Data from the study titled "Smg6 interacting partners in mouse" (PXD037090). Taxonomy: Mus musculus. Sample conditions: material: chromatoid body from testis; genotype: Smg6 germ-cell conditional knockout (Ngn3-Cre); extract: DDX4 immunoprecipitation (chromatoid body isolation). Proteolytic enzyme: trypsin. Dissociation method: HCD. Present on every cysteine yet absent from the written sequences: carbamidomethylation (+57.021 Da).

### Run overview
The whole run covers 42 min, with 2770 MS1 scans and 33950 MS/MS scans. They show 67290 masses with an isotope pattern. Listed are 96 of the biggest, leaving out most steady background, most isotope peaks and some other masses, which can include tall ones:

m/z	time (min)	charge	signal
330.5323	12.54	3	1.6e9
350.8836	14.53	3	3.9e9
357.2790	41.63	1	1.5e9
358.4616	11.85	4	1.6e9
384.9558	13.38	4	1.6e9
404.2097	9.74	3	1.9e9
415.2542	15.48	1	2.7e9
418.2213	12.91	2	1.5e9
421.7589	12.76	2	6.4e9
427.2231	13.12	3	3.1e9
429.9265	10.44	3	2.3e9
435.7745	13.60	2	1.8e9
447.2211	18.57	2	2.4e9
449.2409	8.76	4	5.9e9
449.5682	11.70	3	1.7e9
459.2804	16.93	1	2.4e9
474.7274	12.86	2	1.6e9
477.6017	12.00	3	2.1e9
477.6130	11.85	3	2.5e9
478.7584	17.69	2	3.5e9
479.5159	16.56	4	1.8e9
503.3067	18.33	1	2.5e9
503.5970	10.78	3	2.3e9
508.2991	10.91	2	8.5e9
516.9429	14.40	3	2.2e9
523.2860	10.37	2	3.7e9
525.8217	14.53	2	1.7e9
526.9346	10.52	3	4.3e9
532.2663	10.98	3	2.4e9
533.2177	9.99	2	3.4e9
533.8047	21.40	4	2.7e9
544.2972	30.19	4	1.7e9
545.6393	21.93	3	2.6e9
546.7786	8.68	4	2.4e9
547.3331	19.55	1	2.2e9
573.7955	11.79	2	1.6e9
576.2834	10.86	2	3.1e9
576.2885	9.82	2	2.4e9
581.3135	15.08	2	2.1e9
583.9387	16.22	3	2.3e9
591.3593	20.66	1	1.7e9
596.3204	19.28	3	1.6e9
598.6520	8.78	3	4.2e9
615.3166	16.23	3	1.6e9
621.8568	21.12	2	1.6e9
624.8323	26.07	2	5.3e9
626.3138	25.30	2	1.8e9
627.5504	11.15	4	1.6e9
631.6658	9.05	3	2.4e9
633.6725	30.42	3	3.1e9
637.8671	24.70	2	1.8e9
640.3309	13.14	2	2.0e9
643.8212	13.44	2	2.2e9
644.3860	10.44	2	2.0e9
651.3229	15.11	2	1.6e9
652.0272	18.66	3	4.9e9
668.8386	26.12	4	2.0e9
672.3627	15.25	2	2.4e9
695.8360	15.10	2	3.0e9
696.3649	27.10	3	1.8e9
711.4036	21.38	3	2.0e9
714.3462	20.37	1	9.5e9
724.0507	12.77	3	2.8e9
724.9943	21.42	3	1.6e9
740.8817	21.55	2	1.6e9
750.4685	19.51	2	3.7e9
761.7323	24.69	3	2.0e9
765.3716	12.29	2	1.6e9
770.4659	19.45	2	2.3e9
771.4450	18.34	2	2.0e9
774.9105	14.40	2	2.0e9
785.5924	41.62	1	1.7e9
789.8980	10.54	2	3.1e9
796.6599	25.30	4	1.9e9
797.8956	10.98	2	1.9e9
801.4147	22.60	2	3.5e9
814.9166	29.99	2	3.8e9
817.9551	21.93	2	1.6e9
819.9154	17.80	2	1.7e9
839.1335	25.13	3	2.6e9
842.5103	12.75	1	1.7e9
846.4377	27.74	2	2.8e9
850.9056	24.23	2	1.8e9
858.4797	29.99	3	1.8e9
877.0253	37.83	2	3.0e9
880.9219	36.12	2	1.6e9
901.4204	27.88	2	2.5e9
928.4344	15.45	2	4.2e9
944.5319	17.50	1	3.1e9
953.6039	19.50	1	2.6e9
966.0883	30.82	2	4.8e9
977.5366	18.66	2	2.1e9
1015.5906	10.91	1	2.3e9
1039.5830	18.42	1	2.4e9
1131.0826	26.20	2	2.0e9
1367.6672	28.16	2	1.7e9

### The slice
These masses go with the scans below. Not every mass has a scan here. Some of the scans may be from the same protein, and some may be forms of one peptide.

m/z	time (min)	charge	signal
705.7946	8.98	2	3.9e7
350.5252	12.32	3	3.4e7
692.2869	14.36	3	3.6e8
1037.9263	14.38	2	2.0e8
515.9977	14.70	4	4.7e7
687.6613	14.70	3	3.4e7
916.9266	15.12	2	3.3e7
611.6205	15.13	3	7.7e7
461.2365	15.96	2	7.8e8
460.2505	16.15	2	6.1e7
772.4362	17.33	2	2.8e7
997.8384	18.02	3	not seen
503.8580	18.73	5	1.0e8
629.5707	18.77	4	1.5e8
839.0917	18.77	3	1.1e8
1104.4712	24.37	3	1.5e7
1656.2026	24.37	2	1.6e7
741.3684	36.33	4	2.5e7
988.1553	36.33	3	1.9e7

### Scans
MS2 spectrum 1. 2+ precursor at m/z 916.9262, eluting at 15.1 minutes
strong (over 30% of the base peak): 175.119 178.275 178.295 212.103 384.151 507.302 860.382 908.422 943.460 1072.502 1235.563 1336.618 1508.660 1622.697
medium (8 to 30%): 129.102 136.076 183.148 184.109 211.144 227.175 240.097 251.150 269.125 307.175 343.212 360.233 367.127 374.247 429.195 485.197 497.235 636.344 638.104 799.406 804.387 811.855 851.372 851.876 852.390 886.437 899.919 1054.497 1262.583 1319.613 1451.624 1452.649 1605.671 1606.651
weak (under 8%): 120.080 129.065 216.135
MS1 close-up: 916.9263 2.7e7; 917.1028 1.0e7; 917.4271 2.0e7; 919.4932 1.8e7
Peak labels: 175.119: y1; 360.233: y3; 507.302: y4; 636.344: y5; 799.406: y6; 886.437: y7; 943.460: y8; 1072.502: y9; 1235.563: y10; 1336.618: y11; 1508.660: y13; 1622.697: y14; 811.855: y14^2; 860.382: y15^2; 211.144: b2; 497.235: b5; 1054.497: y9-18; 1605.671: y14-17; 851.372: y15-18^2; 851.876: y15-17^2; 307.175: b3-18; 183.148: a2; 184.109: internal-PN-28; 212.103: internal-PN; 269.125: internal-PNG; 384.151: internal-PNGD; 485.197: internal-PNGDT; 120.080: imm F; 136.076: imm Y
ID: LPNGDTYEGSYEFGKR (confidence 0.99)

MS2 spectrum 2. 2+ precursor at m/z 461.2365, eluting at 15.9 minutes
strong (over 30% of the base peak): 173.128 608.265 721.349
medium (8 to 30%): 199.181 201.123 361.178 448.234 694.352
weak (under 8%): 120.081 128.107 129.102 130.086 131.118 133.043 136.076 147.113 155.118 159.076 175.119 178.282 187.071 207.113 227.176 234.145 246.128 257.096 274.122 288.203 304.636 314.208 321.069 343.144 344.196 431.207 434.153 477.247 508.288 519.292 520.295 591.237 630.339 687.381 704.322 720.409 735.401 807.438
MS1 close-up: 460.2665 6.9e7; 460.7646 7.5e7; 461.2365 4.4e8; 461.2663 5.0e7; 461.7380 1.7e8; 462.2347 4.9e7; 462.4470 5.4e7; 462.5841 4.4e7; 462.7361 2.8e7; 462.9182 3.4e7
Peak labels: 175.119: y1; 288.203: y2; 448.234: y3; 608.265: y4; 304.636: y4^2; 721.349: y5; 361.178: y5^2; 201.123: b2; 314.208: b3; 431.207: y3-17; 591.237: y4-17; 704.322: y5-17; 173.128: a2; 199.181: internal-IL-28; 227.176: internal-IL; 246.128: internal-LC-28; 274.122: internal-LC; 321.069: internal-CC; 434.153: internal-LCC; 133.043: imm C(cam)
ID: SILCCLR (confidence 0.98)

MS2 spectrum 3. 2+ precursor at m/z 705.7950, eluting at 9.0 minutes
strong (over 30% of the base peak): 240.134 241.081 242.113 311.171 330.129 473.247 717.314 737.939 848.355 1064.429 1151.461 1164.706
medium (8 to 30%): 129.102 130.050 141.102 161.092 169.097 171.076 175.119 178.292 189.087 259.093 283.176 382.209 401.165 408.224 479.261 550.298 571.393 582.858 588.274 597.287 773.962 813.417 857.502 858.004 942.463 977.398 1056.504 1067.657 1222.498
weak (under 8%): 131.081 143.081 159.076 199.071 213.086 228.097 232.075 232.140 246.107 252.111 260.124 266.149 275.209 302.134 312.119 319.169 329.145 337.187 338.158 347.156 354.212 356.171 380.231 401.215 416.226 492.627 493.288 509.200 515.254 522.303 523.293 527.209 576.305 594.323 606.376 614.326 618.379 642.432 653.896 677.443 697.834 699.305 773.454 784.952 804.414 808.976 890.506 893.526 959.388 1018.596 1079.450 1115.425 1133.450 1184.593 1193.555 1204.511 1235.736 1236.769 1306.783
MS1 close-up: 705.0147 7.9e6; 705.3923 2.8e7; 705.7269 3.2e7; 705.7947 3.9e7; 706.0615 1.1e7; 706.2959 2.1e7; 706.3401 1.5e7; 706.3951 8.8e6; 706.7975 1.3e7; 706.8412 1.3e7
Peak labels: 175.119: y1; 232.140: y2; 319.169: y3; 416.226: y4; 473.247: y5; 588.274: y6; 717.314: y7; 848.355: y8; 977.398: y9; 1064.429: y10; 1151.461: y11; 1222.498: y12; 189.087: b2; 260.124: b3; 347.156: b4; 699.305: y7-18; 959.388: y9-18; 1133.450: y11-18; 171.076: b2-18; 242.113: b3-18; 329.145: b4-18; 161.092: a2; 228.097: internal-SAS-18; 246.107: internal-SAS
ID: TSASSEMEDGPSGR (confidence 0.99)

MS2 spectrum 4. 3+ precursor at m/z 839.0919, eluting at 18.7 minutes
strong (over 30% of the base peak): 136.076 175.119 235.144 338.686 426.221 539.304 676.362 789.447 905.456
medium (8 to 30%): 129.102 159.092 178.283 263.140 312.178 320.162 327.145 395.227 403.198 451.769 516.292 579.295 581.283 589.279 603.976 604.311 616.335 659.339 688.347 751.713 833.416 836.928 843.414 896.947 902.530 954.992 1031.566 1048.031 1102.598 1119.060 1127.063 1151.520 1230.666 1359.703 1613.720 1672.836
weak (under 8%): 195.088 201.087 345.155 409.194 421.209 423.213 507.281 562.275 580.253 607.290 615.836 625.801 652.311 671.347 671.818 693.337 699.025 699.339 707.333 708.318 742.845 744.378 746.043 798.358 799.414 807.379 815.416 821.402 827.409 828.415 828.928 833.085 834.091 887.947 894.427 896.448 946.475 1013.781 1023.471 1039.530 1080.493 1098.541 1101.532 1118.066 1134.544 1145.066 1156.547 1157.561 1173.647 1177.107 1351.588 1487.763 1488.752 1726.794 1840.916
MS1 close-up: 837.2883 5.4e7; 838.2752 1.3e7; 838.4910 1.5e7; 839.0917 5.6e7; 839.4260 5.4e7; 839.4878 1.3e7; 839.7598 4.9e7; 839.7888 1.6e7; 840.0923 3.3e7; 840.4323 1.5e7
Peak labels: 175.119: y1; 312.178: y2; 426.221: y3; 539.304: y4; 676.362: y5; 338.686: y5^2; 789.447: y6; 395.227: y6^2; 902.530: y7; 451.769: y7^2; 1031.566: y8; 516.292: y8^2; 1102.598: y9; 1173.647: y10; 1230.666: y11; 615.836: y11^2; 1359.703: y12; 1487.763: y13; 744.378: y13^2; 1672.836: y15; 836.928: y15^2; 905.456: y16^2; 954.992: y17^2; 1048.031: y18^2; 1098.541: y19^2; 1127.063: y20^2; 751.713: y20^3; 263.140: b2; 320.162: b3; 421.209: b4; 607.290: b5; 843.414: b7; 1156.547: b10; 671.818: b12^2; 707.333: b13^2; 742.845: b14^2; 1613.720: b15; 807.379: b15^2; 1726.794: b16; 409.194: y3-17; 659.339: y5-17; 507.281: y8-18^2; 671.347: y12-18^2; 799.414: y14-18^2; 828.415: y15-17^2; 896.448: y16-18^2; 896.947: y16-17^2; 946.475: y17-17^2; 1039.530: y18-17^2; 1118.066: y20-18^2; 403.198: b4-18; 589.279: b5-18; 688.347: b6-18; 798.358: b15-18^2; 235.144: a2; 579.295: a5; 815.416: a7; 833.085: precursor-18^3; 833.416: precursor-17^3; 195.088: internal-HG; 201.087: internal-AE; 327.145: internal-GTW-18; 345.155: internal-GTW; 423.213: internal-WVH; 136.076: imm Y; 159.092: imm W; 616.335: y11^2 M+1
ID: YVGTWVHGQQEGAAELIHLNHR (confidence 0.99)

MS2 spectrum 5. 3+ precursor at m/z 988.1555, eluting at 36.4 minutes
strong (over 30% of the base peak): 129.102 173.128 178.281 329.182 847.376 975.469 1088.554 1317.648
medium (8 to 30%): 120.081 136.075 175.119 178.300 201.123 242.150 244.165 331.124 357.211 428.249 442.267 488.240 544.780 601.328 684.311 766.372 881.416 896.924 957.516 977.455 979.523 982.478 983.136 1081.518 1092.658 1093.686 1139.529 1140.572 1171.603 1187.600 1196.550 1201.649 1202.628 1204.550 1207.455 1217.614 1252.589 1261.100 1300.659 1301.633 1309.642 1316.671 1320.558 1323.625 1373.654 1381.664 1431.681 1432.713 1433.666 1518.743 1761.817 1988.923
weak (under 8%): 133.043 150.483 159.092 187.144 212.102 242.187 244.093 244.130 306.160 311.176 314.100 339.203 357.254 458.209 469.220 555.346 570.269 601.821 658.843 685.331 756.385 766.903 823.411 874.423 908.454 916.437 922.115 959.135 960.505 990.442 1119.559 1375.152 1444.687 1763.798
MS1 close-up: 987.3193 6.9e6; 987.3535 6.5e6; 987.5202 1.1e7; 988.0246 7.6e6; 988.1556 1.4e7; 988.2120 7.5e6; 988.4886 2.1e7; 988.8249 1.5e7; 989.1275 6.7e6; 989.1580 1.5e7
Peak labels: 175.119: y1; 306.160: y2; 469.220: y3; 570.269: y4; 684.311: y5; 847.376: y6; 975.469: y7; 488.240: y7^2; 1088.554: y8; 544.780: y8^2; 1201.649: y9; 601.328: y9^2; 1316.671: y10; 658.843: y10^2; 766.372: y12^2; 1081.518: y17^2; 1204.550: y19^2; 1261.100: y20^2; 1317.648: y21^2; 1381.664: y22^2; 201.123: b2; 329.182: b3; 442.267: b4; 555.346: b5; 957.516: b8; 1171.603: b10; 1300.659: b11; 1431.681: b12; 1518.743: b13; 1761.817: b15; 881.416: b15^2; 1988.923: y16-17; 1252.589: y20-17^2; 311.176: b3-18; 173.128: a2; 982.478: precursor-17^3; 242.150: internal-LQ; 242.187: internal-IK; 244.093: internal-QD; 331.124: internal-SQD; 136.075: imm Y
ID: SLQLLMDRVDEMSQDIIKYNTYMR (confidence 0.99)

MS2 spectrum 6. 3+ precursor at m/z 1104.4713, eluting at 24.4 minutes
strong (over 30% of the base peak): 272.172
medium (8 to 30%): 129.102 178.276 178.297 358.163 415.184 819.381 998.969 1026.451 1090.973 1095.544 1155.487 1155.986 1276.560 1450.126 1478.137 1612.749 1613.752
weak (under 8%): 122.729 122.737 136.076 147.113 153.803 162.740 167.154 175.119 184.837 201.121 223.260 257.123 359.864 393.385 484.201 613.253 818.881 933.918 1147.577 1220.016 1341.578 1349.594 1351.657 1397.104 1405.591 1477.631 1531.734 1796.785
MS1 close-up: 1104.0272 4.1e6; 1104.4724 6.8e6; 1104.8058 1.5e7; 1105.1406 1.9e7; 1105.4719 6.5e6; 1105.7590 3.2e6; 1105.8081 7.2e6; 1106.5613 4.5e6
Peak labels: 175.119: y1; 818.881: y14^2; 1026.451: y18^2; 1090.973: y19^2; 1155.487: y20^2; 1220.016: y21^2; 1276.560: y22^2; 1405.591: y24^2; 1477.631: y26^2; 358.163: b3; 415.184: b4; 484.201: b5-18; 613.253: b6-18; 136.076: imm Y; 819.381: y14^2 M+1; 1155.986: y20^2 M+1; 1478.137: y26^2 M+1
ID: [+42.0106]-SDLGSEELEEEGENDLGEYEGERNEVGER (confidence 0.90)

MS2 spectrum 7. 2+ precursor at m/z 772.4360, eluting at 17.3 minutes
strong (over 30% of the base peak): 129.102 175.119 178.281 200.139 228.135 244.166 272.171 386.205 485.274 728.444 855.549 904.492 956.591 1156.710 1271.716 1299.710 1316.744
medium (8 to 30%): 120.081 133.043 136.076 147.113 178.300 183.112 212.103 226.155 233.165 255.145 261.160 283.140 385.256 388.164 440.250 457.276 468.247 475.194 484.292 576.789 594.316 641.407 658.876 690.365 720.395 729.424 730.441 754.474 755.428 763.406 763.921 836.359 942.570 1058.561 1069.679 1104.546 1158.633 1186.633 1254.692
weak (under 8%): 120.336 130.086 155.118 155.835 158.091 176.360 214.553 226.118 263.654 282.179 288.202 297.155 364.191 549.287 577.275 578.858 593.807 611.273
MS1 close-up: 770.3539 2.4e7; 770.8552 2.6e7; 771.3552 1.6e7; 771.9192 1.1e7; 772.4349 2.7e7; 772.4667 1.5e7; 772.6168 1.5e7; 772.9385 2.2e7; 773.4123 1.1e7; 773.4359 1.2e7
Peak labels: 175.119: y1; 272.171: y2; 385.256: y3; 641.407: y5; 855.549: y7; 956.591: y8; 1069.679: y9; 1156.710: y10; 578.858: y10^2; 1316.744: y11; 658.876: y11^2; 228.135: b2; 388.164: b3; 475.194: b4; 158.091: y1-17; 255.145: y2-17; 1299.710: y11-17; 1254.692: b11-18; 200.139: a2; 763.921: precursor-17^2; 133.043: imm C(cam)
ID: NICSLTTIQKIPR (confidence 0.99)

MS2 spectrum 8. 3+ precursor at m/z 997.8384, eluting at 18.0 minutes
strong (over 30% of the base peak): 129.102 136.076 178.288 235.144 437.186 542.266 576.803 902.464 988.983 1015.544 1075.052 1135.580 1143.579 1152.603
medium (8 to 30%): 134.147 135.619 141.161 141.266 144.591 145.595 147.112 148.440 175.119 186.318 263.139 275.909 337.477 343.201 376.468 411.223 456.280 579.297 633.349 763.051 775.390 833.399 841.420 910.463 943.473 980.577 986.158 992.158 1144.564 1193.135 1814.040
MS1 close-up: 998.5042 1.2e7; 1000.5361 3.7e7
Relative to scan 4, the neutral mass is about 476.24 Da heavier. The peaks in common include that scan's b2. Shifted by that mass, divided by the ion's charge: scan 4's y3 to 902.464 (y7 here), y4 to 1015.544 (y8 here), y5 to 1152.603 (y9 here), y5^2 to 576.803 (y9^2 here), y6^2 to 633.349 (y10^2 here).
Peak labels: 147.112: y1; 902.464: y7; 1015.544: y8; 1152.603: y9; 576.803: y9^2; 633.349: y10^2; 1075.052: y19^2; 1143.579: y20^2; 910.463: y24^3; 263.139: b2; 988.983: b18^2; 129.102: y1-18; 1135.580: y9-17; 235.144: a2; 992.158: precursor-17^3; 136.076: imm Y
ID: YVGTWVHGQQEGAAELIHLNHRYQGK (confidence 0.90)

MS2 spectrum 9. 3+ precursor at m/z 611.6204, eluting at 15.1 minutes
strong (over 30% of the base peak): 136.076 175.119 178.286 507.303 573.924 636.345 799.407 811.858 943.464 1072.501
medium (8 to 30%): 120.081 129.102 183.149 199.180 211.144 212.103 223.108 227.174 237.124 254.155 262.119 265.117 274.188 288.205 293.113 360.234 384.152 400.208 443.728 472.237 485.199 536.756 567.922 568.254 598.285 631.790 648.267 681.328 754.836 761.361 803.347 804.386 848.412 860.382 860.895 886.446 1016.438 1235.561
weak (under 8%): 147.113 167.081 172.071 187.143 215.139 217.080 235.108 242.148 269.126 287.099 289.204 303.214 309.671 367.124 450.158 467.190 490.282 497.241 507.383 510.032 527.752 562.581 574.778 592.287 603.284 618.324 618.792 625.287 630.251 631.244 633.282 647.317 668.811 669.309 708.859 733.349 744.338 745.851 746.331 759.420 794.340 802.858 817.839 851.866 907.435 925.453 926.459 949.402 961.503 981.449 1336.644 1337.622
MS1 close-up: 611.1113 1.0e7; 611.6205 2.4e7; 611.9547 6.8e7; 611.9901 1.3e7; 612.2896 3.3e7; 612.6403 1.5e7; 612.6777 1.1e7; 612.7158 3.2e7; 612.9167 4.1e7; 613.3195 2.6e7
Same neutral mass as scan 1, in a different charge state and at about the same time. The peaks in common include that scan's y5, y6, y7, y8, y9, y10, y14^2 and y15^2.
Peak labels: 175.119: y1; 303.214: y2; 360.234: y3; 507.303: y4; 254.155: y4^2; 636.345: y5; 799.407: y6; 400.208: y6^2; 886.446: y7; 443.728: y7^2; 943.464: y8; 472.237: y8^2; 1072.501: y9; 536.756: y9^2; 1235.561: y10; 668.811: y11^2; 754.836: y13^2; 811.858: y14^2; 860.382: y15^2; 573.924: y15^3; 211.144: b2; 497.241: b5; 598.285: b6; 490.282: y4-17; 309.671: y5-18^2; 925.453: y8-18; 527.752: y9-18^2; 746.331: y13-17^2; 802.858: y14-18^2; 803.347: y14-17^2; 851.866: y15-17^2; 1016.438: b10-18; 183.149: a2; 172.071: internal-NG; 212.103: internal-PN; 217.080: internal-DT; 237.124: internal-TY-28; 265.117: internal-TY; 269.126: internal-PNG; 287.099: internal-NGD; 293.113: internal-YE; 384.152: internal-PNGD; 485.199: internal-PNGDT; 648.267: internal-PNGDTY; 120.081: imm F; 136.076: imm Y; 669.309: y11^2 M+1; 926.459: y8-18 M+1
ID: LPNGDTYEGSYEFGKR (confidence 0.99)

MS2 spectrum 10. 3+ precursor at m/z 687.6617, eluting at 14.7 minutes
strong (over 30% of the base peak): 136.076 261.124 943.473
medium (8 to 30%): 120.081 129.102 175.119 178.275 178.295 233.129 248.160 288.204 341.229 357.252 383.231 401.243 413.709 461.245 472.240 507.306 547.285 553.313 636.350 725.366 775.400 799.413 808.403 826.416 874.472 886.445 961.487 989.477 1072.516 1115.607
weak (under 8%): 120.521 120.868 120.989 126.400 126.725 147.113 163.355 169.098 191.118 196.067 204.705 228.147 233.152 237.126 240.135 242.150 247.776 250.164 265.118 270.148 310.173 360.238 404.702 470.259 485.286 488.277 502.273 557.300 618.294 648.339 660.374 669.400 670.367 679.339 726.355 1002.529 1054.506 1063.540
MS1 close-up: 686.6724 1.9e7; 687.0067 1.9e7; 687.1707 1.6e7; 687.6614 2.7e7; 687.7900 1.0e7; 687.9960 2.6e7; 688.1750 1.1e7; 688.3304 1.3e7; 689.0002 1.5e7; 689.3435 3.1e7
Relative to scan 9, this peptide measures about 228.12 Da heavier. Shared peaks include scan 9's y3, y4, y5, y6, y7, y8, y8^2 and y9. Shifted by that mass: scan 9's b5 to 725.366 (b7 here), b6 to 826.416 (b8 here).
Peak labels: 175.119: y1; 360.238: y3; 507.306: y4; 636.350: y5; 799.413: y6; 886.445: y7; 943.473: y8; 472.240: y8^2; 1072.516: y9; 618.294: y10^2; 228.147: b2; 341.229: b3; 553.313: b5; 725.366: b7; 826.416: b8; 413.709: b8^2; 989.477: b9; 1054.506: y9-18; 808.403: b8-18; 404.702: b8-18^2; 237.126: internal-TY-28; 265.118: internal-TY; 120.081: imm F; 136.076: imm Y
ID: ARLPN[+0.9840]GDTYEGSYEFGKR (confidence 0.95)

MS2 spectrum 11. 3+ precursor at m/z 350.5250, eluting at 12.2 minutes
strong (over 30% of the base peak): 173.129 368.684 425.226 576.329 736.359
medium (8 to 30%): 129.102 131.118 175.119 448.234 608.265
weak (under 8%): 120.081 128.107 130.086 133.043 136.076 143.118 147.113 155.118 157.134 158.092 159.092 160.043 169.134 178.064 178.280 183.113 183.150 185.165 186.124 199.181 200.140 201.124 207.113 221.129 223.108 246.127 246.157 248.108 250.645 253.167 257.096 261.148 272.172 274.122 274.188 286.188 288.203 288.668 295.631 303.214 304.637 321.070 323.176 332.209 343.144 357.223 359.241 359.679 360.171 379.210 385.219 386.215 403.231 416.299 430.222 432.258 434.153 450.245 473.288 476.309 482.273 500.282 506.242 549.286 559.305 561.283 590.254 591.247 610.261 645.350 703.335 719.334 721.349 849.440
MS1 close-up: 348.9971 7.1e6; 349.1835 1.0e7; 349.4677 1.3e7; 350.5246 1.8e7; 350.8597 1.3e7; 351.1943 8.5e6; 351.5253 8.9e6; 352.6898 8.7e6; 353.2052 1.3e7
Against scan 2, the neutral mass is about 128.09 Da heavier. Recurring here: scan 2's b2. Shifted by that mass, divided by the ion's charge: scan 2's y1 to 303.214 (y2 here), y2 to 416.299 (y3 here), y3 to 576.329 (y4 here), y4 to 736.359 (y5 here), y4^2 to 368.684 (y5^2 here).
Peak labels: 147.113: y1; 303.214: y2; 416.299: y3; 576.329: y4; 288.668: y4^2; 736.359: y5; 368.684: y5^2; 849.440: y6; 425.226: y6^2; 201.124: b2; 129.102: y1-18; 130.086: y1-17; 286.188: y2-17; 200.140: y3-17^2; 559.305: y4-17; 719.334: y5-17; 360.171: y5-17^2; 183.113: b2-18; 173.129: a2; 246.127: internal-LC-28; 274.122: internal-LC; 321.070: internal-CC; 430.222: internal-CLR; 434.153: internal-LCC; 590.254: internal-CCLR; 133.043: imm C(cam)
ID: SILCCLRK (confidence 0.99)

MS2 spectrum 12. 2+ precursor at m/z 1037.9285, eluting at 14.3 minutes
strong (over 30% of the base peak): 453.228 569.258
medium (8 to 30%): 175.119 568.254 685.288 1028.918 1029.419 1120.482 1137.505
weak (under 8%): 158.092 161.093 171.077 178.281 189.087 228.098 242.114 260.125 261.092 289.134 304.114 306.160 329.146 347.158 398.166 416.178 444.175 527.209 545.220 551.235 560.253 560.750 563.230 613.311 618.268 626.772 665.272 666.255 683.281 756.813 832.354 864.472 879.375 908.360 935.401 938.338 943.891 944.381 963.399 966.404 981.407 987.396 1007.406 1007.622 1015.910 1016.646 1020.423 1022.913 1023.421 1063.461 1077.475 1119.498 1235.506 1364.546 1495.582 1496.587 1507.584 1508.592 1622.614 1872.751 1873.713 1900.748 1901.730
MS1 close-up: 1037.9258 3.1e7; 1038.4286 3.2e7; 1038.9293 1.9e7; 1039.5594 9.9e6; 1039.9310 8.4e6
Against scan 3, the neutral mass is about 664.27 Da heavier. The peaks in common include that scan's b2, b3, b4 and y1. Shifted by that mass: that scan's y5 to 1137.505 (y10 here).
Peak labels: 175.119: y1; 306.160: y2; 453.228: y3; 568.254: y4; 683.281: y5; 1137.505: y10; 569.258: y10^2; 626.772: y11^2; 756.813: y13^2; 908.360: y16^2; 943.891: y17^2; 987.396: y18^2; 189.087: b2; 260.125: b3; 347.158: b4; 563.230: b6; 938.338: b9; 1507.584: b15; 1622.614: b16; 1900.748: b18; 158.092: y1-17; 289.134: y2-17; 665.272: y5-18; 666.255: y5-17; 879.375: y7-17; 966.404: y8-17; 1063.461: y9-17; 1119.498: y10-18; 1120.482: y10-17; 560.253: y10-18^2; 560.750: y10-17^2; 1235.506: y11-17; 1364.546: y12-17; 1495.582: y13-17; 171.077: b2-18; 242.114: b3-18; 329.146: b4-18; 416.178: b5-18; 545.220: b6-18; 161.093: a2; 1028.918: precursor-18^2; 1029.419: precursor-17^2; 261.092: internal-EM; 304.114: internal-SSE; 1496.587: y13-17 M+1; 1508.592: b15 M+1
ID: TSASSEMEDGPSGRDDFMR (confidence 0.99)

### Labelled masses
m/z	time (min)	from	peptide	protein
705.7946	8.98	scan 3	TSASSEMEDGPSGR	Ddx4
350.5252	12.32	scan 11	SILCCLRK	Ptges3
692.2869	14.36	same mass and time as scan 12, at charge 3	TSASSEMEDGPSGRDDFMR	Ddx4
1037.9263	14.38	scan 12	TSASSEMEDGPSGRDDFMR	Ddx4
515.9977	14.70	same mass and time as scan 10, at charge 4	ARLPN[+0.9840]GDTYEGSYEFGKR	Rsph1
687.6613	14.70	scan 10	ARLPN[+0.9840]GDTYEGSYEFGKR	Rsph1
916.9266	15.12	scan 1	LPNGDTYEGSYEFGKR	Rsph1
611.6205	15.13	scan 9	LPNGDTYEGSYEFGKR	Rsph1
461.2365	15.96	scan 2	SILCCLR	Ptges3
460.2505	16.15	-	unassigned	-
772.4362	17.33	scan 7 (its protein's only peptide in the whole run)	NICSLTTIQKIPR	Wipi2 (rests on one peptide)
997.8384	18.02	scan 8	YVGTWVHGQQEGAAELIHLNHRYQGK	Rsph1
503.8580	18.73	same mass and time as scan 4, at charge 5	YVGTWVHGQQEGAAELIHLNHR	Rsph1
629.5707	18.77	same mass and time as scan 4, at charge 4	YVGTWVHGQQEGAAELIHLNHR	Rsph1
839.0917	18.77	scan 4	YVGTWVHGQQEGAAELIHLNHR	Rsph1
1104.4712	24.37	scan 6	[+42.0106]-SDLGSEELEEEGENDLGEYEGERNEVGER	Rsph1
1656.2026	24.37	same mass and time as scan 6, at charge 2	[+42.0106]-SDLGSEELEEEGENDLGEYEGERNEVGER	Rsph1
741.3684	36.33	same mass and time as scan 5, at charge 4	SLQLLMDRVDEMSQDIIKYNTYMR	Eif3h
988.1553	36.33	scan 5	SLQLLMDRVDEMSQDIIKYNTYMR	Eif3h

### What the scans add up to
- Scans 1, 4, 6, 8, 9 and 10: 5 peptides of Radial spoke head 1 homolog (Rsph1, Q8VIG3). These scans cover residues 2-30, 36-53 and 137-162 of its 301 residues.
- Scans 2 and 11: 2 peptides of Prostaglandin E synthase 3 (Ptges3, Q9R0Q7). These scans cover residues 72-79 of its 160 residues.
- Scans 3 and 12: 2 peptides of RNA helicase (Ddx4, Q3V086). These scans cover residues 39-57 of its 728 residues.